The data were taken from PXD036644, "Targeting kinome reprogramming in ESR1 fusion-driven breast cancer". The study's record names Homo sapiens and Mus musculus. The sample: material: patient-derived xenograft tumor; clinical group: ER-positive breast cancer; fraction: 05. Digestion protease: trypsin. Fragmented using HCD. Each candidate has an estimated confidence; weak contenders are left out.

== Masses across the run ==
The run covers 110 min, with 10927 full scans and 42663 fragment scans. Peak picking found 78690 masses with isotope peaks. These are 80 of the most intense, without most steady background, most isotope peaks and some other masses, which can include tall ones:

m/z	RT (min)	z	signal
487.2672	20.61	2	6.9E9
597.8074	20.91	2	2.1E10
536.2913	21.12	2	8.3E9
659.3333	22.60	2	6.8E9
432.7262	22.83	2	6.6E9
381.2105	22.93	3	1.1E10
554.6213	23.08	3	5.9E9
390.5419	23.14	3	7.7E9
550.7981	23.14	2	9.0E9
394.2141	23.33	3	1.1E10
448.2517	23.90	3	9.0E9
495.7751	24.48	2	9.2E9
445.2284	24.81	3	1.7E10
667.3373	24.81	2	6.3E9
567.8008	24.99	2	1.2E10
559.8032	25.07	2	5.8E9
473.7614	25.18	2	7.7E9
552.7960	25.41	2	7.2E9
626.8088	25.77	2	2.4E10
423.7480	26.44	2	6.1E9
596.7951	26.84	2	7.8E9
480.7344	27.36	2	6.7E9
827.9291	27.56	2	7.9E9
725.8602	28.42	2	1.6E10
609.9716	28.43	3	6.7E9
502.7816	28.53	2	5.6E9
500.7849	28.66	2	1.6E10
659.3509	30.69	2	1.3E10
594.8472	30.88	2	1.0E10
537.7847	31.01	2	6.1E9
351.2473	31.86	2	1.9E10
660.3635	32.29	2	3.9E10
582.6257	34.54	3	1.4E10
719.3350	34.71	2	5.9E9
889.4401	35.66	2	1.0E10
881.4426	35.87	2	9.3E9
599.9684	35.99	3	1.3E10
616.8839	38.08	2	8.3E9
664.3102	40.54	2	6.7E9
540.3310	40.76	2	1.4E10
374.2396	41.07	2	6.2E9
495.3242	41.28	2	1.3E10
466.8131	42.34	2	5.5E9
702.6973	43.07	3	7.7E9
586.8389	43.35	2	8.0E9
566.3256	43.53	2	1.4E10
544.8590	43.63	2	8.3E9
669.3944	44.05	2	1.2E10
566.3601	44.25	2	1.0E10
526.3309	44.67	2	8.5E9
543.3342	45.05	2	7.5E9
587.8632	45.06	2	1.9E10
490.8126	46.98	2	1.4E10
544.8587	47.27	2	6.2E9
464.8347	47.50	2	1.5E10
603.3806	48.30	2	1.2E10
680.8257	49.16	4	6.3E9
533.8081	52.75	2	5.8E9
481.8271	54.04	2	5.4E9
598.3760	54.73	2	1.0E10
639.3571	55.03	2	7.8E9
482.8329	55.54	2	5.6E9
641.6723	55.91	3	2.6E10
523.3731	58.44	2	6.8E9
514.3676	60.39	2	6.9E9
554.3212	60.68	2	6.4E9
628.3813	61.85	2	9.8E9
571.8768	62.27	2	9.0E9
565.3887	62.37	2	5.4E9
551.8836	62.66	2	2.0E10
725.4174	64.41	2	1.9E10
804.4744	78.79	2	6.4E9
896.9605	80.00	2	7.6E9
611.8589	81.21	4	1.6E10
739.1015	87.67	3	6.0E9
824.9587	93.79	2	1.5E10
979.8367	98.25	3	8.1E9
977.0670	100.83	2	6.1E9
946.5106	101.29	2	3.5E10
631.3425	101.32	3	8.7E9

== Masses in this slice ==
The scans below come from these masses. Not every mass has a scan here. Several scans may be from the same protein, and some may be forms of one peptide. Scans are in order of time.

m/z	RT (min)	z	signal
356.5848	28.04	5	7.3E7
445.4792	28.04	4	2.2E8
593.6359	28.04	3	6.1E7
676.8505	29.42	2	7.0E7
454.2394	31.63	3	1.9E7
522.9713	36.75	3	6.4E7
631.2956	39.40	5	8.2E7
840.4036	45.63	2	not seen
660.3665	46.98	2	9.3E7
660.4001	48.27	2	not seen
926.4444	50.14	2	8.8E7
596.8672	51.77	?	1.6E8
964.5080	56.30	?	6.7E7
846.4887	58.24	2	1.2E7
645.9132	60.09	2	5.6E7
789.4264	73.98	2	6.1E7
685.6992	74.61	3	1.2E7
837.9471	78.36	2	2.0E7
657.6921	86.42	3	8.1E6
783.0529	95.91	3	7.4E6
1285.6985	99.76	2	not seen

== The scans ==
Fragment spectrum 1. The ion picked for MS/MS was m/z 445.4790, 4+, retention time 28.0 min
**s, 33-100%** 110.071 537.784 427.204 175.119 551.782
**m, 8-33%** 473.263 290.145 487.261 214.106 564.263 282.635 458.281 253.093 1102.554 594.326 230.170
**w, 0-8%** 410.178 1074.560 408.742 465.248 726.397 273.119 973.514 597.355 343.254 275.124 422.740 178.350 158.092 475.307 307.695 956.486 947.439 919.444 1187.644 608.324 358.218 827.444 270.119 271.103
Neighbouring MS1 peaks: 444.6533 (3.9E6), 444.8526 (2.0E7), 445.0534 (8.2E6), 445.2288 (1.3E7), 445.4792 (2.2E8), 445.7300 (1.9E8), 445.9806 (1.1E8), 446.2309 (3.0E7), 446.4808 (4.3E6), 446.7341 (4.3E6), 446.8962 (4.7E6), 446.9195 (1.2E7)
Likeliest peptide: [TMT6plex]-LDRETEELHHDR, confident
Protein: Endothelial differentiation-related factor 1 (EDF1, O60869)
Annotated peaks:
110.071  Imm-H
427.204  y3
175.119  y1
551.782  b7++
290.145  y2
487.261  b6++
214.106  y3++
564.263  y4
282.635  y4++
458.281  b2
253.093  int(HD)
1102.554  b7
230.170  tag ion
410.178  y3-NH3
1074.560  a7
726.397  b4-NH3
273.119  y2-NH3
973.514  b6
597.355  b3-NH3
343.254  b1
275.124  int(HH)
422.740  b5++
158.092  y1-NH3
307.695  b3++
956.486  b6-NH3
608.324  b8++
827.444  b5-NH3

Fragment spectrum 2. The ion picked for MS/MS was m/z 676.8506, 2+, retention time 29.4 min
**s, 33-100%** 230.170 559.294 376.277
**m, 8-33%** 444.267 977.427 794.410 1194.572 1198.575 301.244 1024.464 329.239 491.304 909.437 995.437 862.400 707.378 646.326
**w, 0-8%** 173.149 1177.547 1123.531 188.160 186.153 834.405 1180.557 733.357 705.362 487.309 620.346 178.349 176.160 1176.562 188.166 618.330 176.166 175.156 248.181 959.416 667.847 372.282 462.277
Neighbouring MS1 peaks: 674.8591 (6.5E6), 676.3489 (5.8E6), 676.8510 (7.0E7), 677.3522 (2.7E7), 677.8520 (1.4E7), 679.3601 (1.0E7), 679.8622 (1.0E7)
Likeliest peptide: [TMT6plex]-VDDSSEDK[TMT6plex], confident
Protein: Alanine--tRNA ligase, cytoplasmic (AARS1, P49588)
Annotated peaks:
230.170  tag ion
559.294  b3
376.277  y1
444.267  b2
977.427  b7
794.410  y5
301.244  a1
1024.464  y7
329.239  b1
491.304  y2
909.437  y6
862.400  b6
707.378  y4
646.326  b4
834.405  a6
733.357  b5
705.362  a5
620.346  y3
618.330  a4
959.416  b7-H2O
667.847  prec-H2O++

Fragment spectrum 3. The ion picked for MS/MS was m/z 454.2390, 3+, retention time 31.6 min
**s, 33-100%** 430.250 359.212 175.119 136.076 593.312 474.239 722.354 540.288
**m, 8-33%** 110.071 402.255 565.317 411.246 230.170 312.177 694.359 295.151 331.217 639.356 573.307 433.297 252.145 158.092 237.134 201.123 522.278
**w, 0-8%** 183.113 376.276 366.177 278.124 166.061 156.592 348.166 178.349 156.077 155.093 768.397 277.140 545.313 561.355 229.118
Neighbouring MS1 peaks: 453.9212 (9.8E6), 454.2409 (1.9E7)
Likeliest peptide: [TMT6plex]-EAYEVEVHR, confident
Protein: Protein O-linked-mannose beta-1,2-N-acetylglucosaminyltransferase 1 (POMGNT1, Q8WZA1)
Annotated peaks:
430.250  b2
359.212  b1
175.119  y1
136.076  Imm-Y
593.312  b3
722.354  b4
540.288  y4
110.071  Imm-H
402.255  a2
565.317  a3
411.246  y3
230.170  tag ion
312.177  y2
694.359  a4
295.151  y2-NH3
331.217  a1
639.356  y5
158.092  y1-NH3
237.134  int(VH)
201.123  int(EV-CO)
522.278  y4-H2O
366.177  int(EVH)
156.592  y2++
348.166  int(EVH-H2O)
768.397  y6
229.118  int(EV)

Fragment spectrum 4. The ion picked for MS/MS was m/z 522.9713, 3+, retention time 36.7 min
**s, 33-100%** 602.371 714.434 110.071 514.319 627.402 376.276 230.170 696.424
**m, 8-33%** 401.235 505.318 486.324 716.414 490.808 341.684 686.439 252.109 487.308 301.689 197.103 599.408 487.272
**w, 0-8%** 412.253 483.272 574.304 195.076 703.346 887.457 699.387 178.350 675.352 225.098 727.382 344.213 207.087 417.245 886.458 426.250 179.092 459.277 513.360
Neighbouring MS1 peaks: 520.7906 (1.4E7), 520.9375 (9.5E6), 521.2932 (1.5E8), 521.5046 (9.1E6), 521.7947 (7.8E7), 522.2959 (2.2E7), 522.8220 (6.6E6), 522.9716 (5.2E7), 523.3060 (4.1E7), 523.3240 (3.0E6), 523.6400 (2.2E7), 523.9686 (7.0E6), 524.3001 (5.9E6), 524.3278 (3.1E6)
Likeliest peptide: [TMT6plex]-NGLLSHNPEK[TMT6plex], confident
Protein: 55 kDa erythrocyte membrane protein (Mpp1, P70290, Mus musculus)
Annotated peaks:
602.371  y3
714.434  b5
110.071  Imm-H
514.319  b3
627.402  b4
376.276  y1
230.170  tag ion
696.424  b5-H2O
401.235  b2
505.318  y2
486.324  a3
716.414  y4
686.439  a5
252.109  int(HN)
487.308  y2-H2O
301.689  y3++
197.103  int(SH-CO)
599.408  a4
483.272  b7++
699.387  y4-NH3
225.098  int(SH)
344.213  b1
207.087  int(SH-H2O)
417.245  b6-H2O++
426.250  b6++

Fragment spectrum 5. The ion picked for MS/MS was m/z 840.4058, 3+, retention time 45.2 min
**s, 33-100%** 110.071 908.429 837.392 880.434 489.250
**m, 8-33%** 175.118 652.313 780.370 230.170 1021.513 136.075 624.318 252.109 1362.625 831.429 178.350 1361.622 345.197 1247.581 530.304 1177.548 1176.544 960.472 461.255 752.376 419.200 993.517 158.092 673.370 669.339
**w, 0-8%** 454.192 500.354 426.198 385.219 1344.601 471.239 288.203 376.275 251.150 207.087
Likeliest peptide: [TMT6plex]-N[Deamidated]GSYQGALHNASEEATEQNIR, confident
Protein: Ral GTPase-activating protein subunit alpha-1 (RALGAPA1, Q6GYQ0)
Annotated peaks:
110.071  Imm-H
908.429  b7
837.392  b6
880.434  a7
489.250  b3
175.118  y1
652.313  b4
780.370  b5
230.170  tag ion
1021.513  b8
136.075  Imm-Y
624.318  a4
252.109  int(HN)
1362.625  y12 isotope
831.429  y7
1361.622  y12
345.197  b1
1247.581  y11
530.304  y4
1177.548  y10 isotope
1176.544  y10
960.472  y8
461.255  a3
752.376  a5
993.517  a8
158.092  y1-NH3
385.219  y3-NH3
1344.601  y12-NH3
471.239  b3-H2O
288.203  y2
251.150  int(LH)

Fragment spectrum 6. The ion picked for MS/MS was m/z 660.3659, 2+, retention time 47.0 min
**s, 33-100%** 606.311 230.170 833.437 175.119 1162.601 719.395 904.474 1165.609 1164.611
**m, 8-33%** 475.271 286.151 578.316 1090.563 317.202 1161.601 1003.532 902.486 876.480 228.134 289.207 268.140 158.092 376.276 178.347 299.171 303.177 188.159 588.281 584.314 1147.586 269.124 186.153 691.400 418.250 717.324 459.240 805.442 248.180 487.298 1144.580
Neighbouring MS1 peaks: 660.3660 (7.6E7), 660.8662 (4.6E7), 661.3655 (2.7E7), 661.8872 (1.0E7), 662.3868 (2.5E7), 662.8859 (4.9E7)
Likeliest peptide: [TMT6plex]-STGMLNAIQR, confident
Protein: Transmembrane protein 168 (TMEM168, Q9H0V1)
Annotated peaks:
606.311  b4
230.170  tag ion
833.437  b6
175.119  y1
719.395  b5
904.474  b7
475.271  b3
286.151  y2-NH3
578.316  a4
317.202  b1
1003.532  y9
902.486  y8
876.480  a7
228.134  int(LN)
289.207  a1
158.092  y1-NH3
299.171  int(LNA)
303.177  y2
584.314  y5-NH3
691.400  a5
418.250  b2
805.442  a6
487.298  y4

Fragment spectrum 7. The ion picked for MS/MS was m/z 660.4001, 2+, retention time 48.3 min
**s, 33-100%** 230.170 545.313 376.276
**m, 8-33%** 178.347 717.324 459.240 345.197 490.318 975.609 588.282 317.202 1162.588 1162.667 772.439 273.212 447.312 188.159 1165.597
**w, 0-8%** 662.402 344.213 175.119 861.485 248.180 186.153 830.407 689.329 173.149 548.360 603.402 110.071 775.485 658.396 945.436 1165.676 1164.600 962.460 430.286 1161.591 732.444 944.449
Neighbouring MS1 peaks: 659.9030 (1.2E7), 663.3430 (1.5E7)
Likeliest peptide: [TMT6plex]-SLDINTAK[TMT6plex], confident
Protein: DCN1-like protein 4 (DCUN1D4, Q92564)
Annotated peaks:
230.170  tag ion
545.313  b3
376.276  y1
317.202  b1
772.439  b5
447.312  y2
662.402  y4
548.360  y3
775.485  y5
658.396  b4
430.286  b2

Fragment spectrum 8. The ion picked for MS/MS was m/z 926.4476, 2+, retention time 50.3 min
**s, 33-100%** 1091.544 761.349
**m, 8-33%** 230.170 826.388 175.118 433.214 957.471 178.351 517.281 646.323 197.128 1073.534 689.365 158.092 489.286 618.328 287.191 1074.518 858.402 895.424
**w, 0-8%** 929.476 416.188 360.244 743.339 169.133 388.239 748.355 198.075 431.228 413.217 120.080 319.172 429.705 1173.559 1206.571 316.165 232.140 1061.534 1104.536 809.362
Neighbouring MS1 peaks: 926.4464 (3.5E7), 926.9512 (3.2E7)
Likeliest peptide: [TMT6plex]-GTEEDPVFSVENSGR, confident
Protein: Isoform 2 of Tetratricopeptide repeat protein 17 (TTC17, Q96AE7-2)
Annotated peaks:
1091.544  y10
761.349  b5
230.170  tag ion
175.118  y1
433.214  y4
957.471  b7
517.281  b3
646.323  b4
197.128  int(PV)
1073.534  y10-H2O
158.092  y1-NH3
489.286  a3
618.328  a4
287.191  b1
1074.518  y10-NH3
858.402  b6
895.424  y8
929.476  a7
416.188  y4-NH3
360.244  a2
743.339  b5-H2O
169.133  int(PV-CO)
388.239  b2
748.355  y7
431.228  int(PVFS)
120.080  Imm-F
319.172  y3
1173.559  b9-H2O
1206.571  y11
232.140  y2
1104.536  b8

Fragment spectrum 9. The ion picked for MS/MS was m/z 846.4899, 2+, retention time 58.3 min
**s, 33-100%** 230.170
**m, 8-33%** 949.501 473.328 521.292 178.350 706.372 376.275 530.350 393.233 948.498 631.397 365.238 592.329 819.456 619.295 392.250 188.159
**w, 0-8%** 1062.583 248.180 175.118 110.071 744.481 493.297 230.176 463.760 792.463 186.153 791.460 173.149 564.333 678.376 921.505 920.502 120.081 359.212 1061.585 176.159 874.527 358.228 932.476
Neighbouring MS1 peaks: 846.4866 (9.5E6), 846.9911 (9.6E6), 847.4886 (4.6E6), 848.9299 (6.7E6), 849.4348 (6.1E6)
Likeliest peptide: [TMT6plex]-YQANLEITGPK[TMT6plex], confident
Protein: Isoform 2 of Tetratricopeptide repeat protein 17 (TTC17, Q96AE7-2) (or a close relative)
Annotated peaks:
230.170  tag ion
473.328  y2
521.292  b2
706.372  b4
376.275  y1
530.350  y3
393.233  b1
948.498  b6
631.397  y4
365.238  a1
592.329  b3
819.456  b5
744.481  y5
493.297  a2
791.460  a5
564.333  a3
678.376  a4
921.505  a6 isotope
920.502  a6
1061.585  b7

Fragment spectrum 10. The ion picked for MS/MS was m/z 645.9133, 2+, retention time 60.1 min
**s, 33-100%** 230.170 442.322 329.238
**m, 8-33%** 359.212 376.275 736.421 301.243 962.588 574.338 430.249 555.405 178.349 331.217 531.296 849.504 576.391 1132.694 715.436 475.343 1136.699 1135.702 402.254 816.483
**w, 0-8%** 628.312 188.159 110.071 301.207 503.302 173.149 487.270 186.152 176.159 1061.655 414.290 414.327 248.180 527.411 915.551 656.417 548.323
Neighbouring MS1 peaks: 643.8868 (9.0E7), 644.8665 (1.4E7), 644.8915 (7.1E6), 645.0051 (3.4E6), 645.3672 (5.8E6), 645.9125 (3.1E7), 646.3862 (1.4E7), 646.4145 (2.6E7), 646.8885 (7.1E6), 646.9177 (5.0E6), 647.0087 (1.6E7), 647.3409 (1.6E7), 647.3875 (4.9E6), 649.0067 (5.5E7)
Likeliest peptide: [TMT6plex]-VLIC[Carbamidomethyl]TVK[TMT6plex], confident
Protein: Protein O-linked-mannose beta-1,2-N-acetylglucosaminyltransferase 1 (POMGNT1, Q8WZA1)
Annotated peaks:
230.170  tag ion
442.322  b2
329.238  b1
376.275  y1
736.421  y4
301.243  a1
962.588  y6
555.405  b3
849.504  y5
576.391  y3
715.436  b4
475.343  y2
816.483  b5
414.327  a2
527.411  a3
915.551  b6

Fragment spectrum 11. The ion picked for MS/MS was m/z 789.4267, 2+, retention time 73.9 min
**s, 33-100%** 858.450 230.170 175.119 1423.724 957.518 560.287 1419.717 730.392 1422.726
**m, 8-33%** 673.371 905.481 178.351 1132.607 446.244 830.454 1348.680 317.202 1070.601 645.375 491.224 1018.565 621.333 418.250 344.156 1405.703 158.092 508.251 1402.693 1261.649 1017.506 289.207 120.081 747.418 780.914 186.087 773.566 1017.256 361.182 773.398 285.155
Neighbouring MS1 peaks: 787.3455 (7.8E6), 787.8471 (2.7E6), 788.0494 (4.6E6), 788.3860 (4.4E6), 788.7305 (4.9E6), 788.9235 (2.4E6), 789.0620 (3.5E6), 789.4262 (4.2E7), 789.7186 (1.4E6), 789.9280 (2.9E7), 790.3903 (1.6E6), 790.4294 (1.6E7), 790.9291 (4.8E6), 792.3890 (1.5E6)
Likeliest peptide: [TMT6plex]-SENLGQVLFGER, confident
Protein: Transmembrane 9 superfamily member 2 (Tm9sf2, P58021, Mus musculus)
Annotated peaks:
858.450  b6
230.170  tag ion
175.119  y1
957.518  b7
560.287  b3
730.392  b5
673.371  b4
905.481  y8
1132.607  y10
446.244  b2
830.454  y7-H2O
317.202  b1
1070.601  b8
645.375  a4
491.224  y4-NH3
1018.565  y9
621.333  y5
418.250  a2
344.156  y3-NH3
158.092  y1-NH3
508.251  y4
1261.649  y11
289.207  a1
120.081  Imm-F
780.914  prec-NH3++
186.087  int(GQ)
361.182  y3
285.155  int(NLG)

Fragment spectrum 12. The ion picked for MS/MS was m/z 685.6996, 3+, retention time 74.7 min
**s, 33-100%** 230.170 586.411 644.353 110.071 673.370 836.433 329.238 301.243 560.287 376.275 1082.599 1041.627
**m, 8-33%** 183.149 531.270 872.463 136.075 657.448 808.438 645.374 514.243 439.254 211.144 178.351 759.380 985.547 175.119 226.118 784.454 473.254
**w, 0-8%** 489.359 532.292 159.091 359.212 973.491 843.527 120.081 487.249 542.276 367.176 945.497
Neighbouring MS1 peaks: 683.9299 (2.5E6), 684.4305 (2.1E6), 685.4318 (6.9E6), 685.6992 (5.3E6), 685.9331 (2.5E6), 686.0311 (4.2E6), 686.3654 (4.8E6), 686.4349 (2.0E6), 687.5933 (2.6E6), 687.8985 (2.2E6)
Likeliest peptide: [TMT6plex]-ENSLYHPILDIPQMR, confident
Protein: Ral GTPase-activating protein subunit alpha-1 (RALGAPA1, Q6GYQ0)
Annotated peaks:
230.170  tag ion
644.353  y5
110.071  Imm-H
673.370  b4
836.433  b5
560.287  b3
1082.599  y9
183.149  int(PI-CO)
531.270  y4
872.463  y7
136.075  Imm-Y
808.438  a5
645.374  a4
514.243  y4-NH3
439.254  int(PILD)
211.144  int(PI)
759.380  y6
985.547  y8
175.119  y1
226.118  int(PQ)
473.254  b2
532.292  a3
359.212  b1
973.491  b6
487.249  b6++
542.276  b3-H2O
945.497  a6

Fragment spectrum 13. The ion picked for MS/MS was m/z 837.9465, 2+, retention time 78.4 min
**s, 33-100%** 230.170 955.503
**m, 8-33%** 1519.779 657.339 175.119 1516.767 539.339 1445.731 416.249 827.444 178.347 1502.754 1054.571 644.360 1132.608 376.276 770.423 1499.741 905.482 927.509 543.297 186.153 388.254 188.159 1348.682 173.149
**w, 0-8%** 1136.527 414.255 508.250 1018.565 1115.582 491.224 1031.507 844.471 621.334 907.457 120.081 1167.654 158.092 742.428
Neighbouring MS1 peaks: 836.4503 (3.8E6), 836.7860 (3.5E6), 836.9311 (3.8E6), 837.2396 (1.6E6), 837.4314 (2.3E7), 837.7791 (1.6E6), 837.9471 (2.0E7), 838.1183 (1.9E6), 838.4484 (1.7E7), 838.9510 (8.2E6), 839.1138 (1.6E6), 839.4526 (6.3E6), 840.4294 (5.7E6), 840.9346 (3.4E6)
Against scan 11, the neutral mass is about 97.04 Da heavier. Recurring here: that scan's y1, y4, y5, y8, y9 and y10. Shifted by that mass: scan 11's b2 to 543.297 (b3 here), b3 to 657.339 (b4 here), b4 to 770.423 (b5 here), b5 to 827.444 (b6 here), b6 to 955.503 (b7 here).
Likeliest peptide: [TMT6plex]-PSENLGQVLFGER, fairly confident
Protein: Transmembrane 9 superfamily member 2 (Tm9sf2, P58021, Mus musculus)
Annotated peaks:
230.170  tag ion
955.503  b7
657.339  b4
175.119  y1
827.444  b6
1054.571  b8
1132.608  y10
770.423  b5
905.482  y8
927.509  a7
543.297  b3
1348.682  y12
414.255  b2
508.250  y4
1018.565  y9
1115.582  y10-NH3
491.224  y4-NH3
621.334  y5
120.081  Imm-F
1167.654  b9
158.092  y1-NH3
742.428  a5

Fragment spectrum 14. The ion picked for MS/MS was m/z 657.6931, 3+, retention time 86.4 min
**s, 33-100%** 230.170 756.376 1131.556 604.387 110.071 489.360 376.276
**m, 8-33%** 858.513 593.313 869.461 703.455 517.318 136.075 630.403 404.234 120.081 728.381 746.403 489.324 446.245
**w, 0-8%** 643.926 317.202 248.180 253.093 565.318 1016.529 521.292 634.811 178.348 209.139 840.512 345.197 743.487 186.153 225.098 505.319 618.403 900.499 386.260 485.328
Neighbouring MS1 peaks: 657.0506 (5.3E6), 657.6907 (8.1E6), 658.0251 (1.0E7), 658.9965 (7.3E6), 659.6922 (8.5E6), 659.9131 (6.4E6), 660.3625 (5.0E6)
Likeliest peptide: [TMT6plex]-DTFYIFN[Deamidated]HVDIK[TMT6plex], confident
Protein: Transmembrane 9 superfamily member 2 (Tm9sf2, P58021, Mus musculus)
Annotated peaks:
230.170  tag ion
756.376  b4
1131.556  b7
604.387  y3
110.071  Imm-H
489.360  y2
376.276  y1
593.313  b3
869.461  b5
703.455  y4
136.075  Imm-Y
120.081  Imm-F
728.381  a4
446.245  b2
317.202  a1
253.093  int(N[Deamidated]H)
565.318  a3
1016.529  b6
634.811  b8++
840.512  y5
345.197  b1
225.098  int(N[Deamidated]H-CO)

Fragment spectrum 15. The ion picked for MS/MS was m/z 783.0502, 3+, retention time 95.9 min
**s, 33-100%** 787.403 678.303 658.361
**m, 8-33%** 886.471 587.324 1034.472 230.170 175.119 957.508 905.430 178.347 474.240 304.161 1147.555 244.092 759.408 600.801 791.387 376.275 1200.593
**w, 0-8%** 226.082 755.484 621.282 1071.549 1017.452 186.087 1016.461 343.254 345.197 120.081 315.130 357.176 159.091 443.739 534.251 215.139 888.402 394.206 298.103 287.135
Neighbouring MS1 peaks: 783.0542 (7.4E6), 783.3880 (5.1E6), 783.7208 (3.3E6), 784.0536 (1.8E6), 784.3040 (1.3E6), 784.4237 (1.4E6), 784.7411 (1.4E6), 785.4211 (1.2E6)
Likeliest peptide: [TMT6plex]-DEIAEVANEIENLGSTEER, confident
Protein: Cytohesin-1 (CYTH1, Q15438)
Annotated peaks:
787.403  b5
678.303  y6
658.361  b4
886.471  b6
587.324  b3
1034.472  y9
230.170  tag ion
175.119  y1
957.508  b7
905.430  y8
474.240  b2
304.161  y2
1147.555  y10
244.092  int(NE)
759.408  a5
791.387  y7
1200.593  b9
226.082  int(NE-H2O)
621.282  y5
1071.549  b8
1017.452  y9-NH3
186.087  int(AN)
1016.461  y9-H2O
345.197  b1
315.130  int(ANE)
357.176  int(NEI)
534.251  y4
888.402  y8-NH3
287.135  y2-NH3

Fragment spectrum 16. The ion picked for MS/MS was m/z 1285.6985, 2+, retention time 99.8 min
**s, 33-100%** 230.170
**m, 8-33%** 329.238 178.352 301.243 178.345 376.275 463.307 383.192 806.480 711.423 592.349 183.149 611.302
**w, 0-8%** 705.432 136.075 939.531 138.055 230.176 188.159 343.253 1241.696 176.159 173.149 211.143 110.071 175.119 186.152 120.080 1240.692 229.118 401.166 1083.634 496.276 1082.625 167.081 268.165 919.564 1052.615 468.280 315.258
Likeliest peptide: [TMT6plex]-VPLGDLDLYDGTYITLESK[TMT6plex], confident
Protein: Isoform 2 of Tetratricopeptide repeat protein 17 (TTC17, Q96AE7-2) (or a close relative)
Annotated peaks:
230.170  tag ion
329.238  b1
301.243  a1
376.275  y1
463.307  y2
383.192  int(PLGD)
806.480  y5
711.423  b5
592.349  y3
611.302  int(PLGDLD)
705.432  y4
136.075  Imm-Y
939.531  b7
1241.696  y9 isotope
1240.692  y9
401.166  int(GDLD)
1083.634  y7 isotope
496.276  int(PLGDL)
1082.625  y7
268.165  int(PLG)
919.564  y6
1052.615  b8

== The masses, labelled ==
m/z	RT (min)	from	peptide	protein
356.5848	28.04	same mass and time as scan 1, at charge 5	[TMT6plex]-LDRETEELHHDR	EDF1
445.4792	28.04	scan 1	[TMT6plex]-LDRETEELHHDR	EDF1
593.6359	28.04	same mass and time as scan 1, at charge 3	[TMT6plex]-LDRETEELHHDR	EDF1
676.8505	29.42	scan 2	[TMT6plex]-VDDSSEDK[TMT6plex]	AARS1
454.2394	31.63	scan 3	[TMT6plex]-EAYEVEVHR	POMGNT1
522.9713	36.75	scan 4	[TMT6plex]-NGLLSHNPEK[TMT6plex]	Mpp1
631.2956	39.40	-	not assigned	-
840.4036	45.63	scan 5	[TMT6plex]-N[Deamidated]GSYQGALHNASEEATEQNIR	RALGAPA1
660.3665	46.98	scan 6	[TMT6plex]-STGMLNAIQR	TMEM168
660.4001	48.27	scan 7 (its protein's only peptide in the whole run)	[TMT6plex]-SLDINTAK[TMT6plex]	DCUN1D4 (rests on one peptide)
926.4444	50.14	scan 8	[TMT6plex]-GTEEDPVFSVENSGR	TTC17
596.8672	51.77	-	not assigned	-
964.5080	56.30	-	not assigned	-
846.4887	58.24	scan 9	[TMT6plex]-YQANLEITGPK[TMT6plex]	TTC17 (or a close relative)
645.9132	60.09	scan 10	[TMT6plex]-VLIC[Carbamidomethyl]TVK[TMT6plex]	POMGNT1
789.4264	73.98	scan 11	[TMT6plex]-SENLGQVLFGER	Tm9sf2
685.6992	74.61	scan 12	[TMT6plex]-ENSLYHPILDIPQMR	RALGAPA1
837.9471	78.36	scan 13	[TMT6plex]-PSENLGQVLFGER	Tm9sf2
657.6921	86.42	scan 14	[TMT6plex]-DTFYIFN[Deamidated]HVDIK[TMT6plex]	Tm9sf2
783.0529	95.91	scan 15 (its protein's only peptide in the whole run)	[TMT6plex]-DEIAEVANEIENLGSTEER	CYTH1 (rests on one peptide)
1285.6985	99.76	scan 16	[TMT6plex]-VPLGDLDLYDGTYITLESK[TMT6plex]	TTC17 (or a close relative)

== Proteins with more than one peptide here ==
- Scans 3 and 10: 2 peptides of Protein O-linked-mannose beta-1,2-N-acetylglucosaminyltransferase 1 (POMGNT1, Q8WZA1). These scans cover residues 172-178 and 539-547 of its 660 residues.
- Scans 5 and 12: 2 peptides of Ral GTPase-activating protein subunit alpha-1 (RALGAPA1, Q6GYQ0). These scans cover residues 259-273 and 501-521 of its 2036 residues.
- Scans 8, 9 and 16: 3 peptides of Isoform 2 of Tetratricopeptide repeat protein 17 (TTC17, Q96AE7-2). These scans cover residues 119-137, 785-799 and 928-938 of its 956 residues. 2 of the peptides could also come from a close relative.
- Scans 11, 13 and 14: 3 peptides of Transmembrane 9 superfamily member 2 (Tm9sf2, P58021, Mus musculus). These scans cover residues 91-103 and 203-214 of its 662 residues.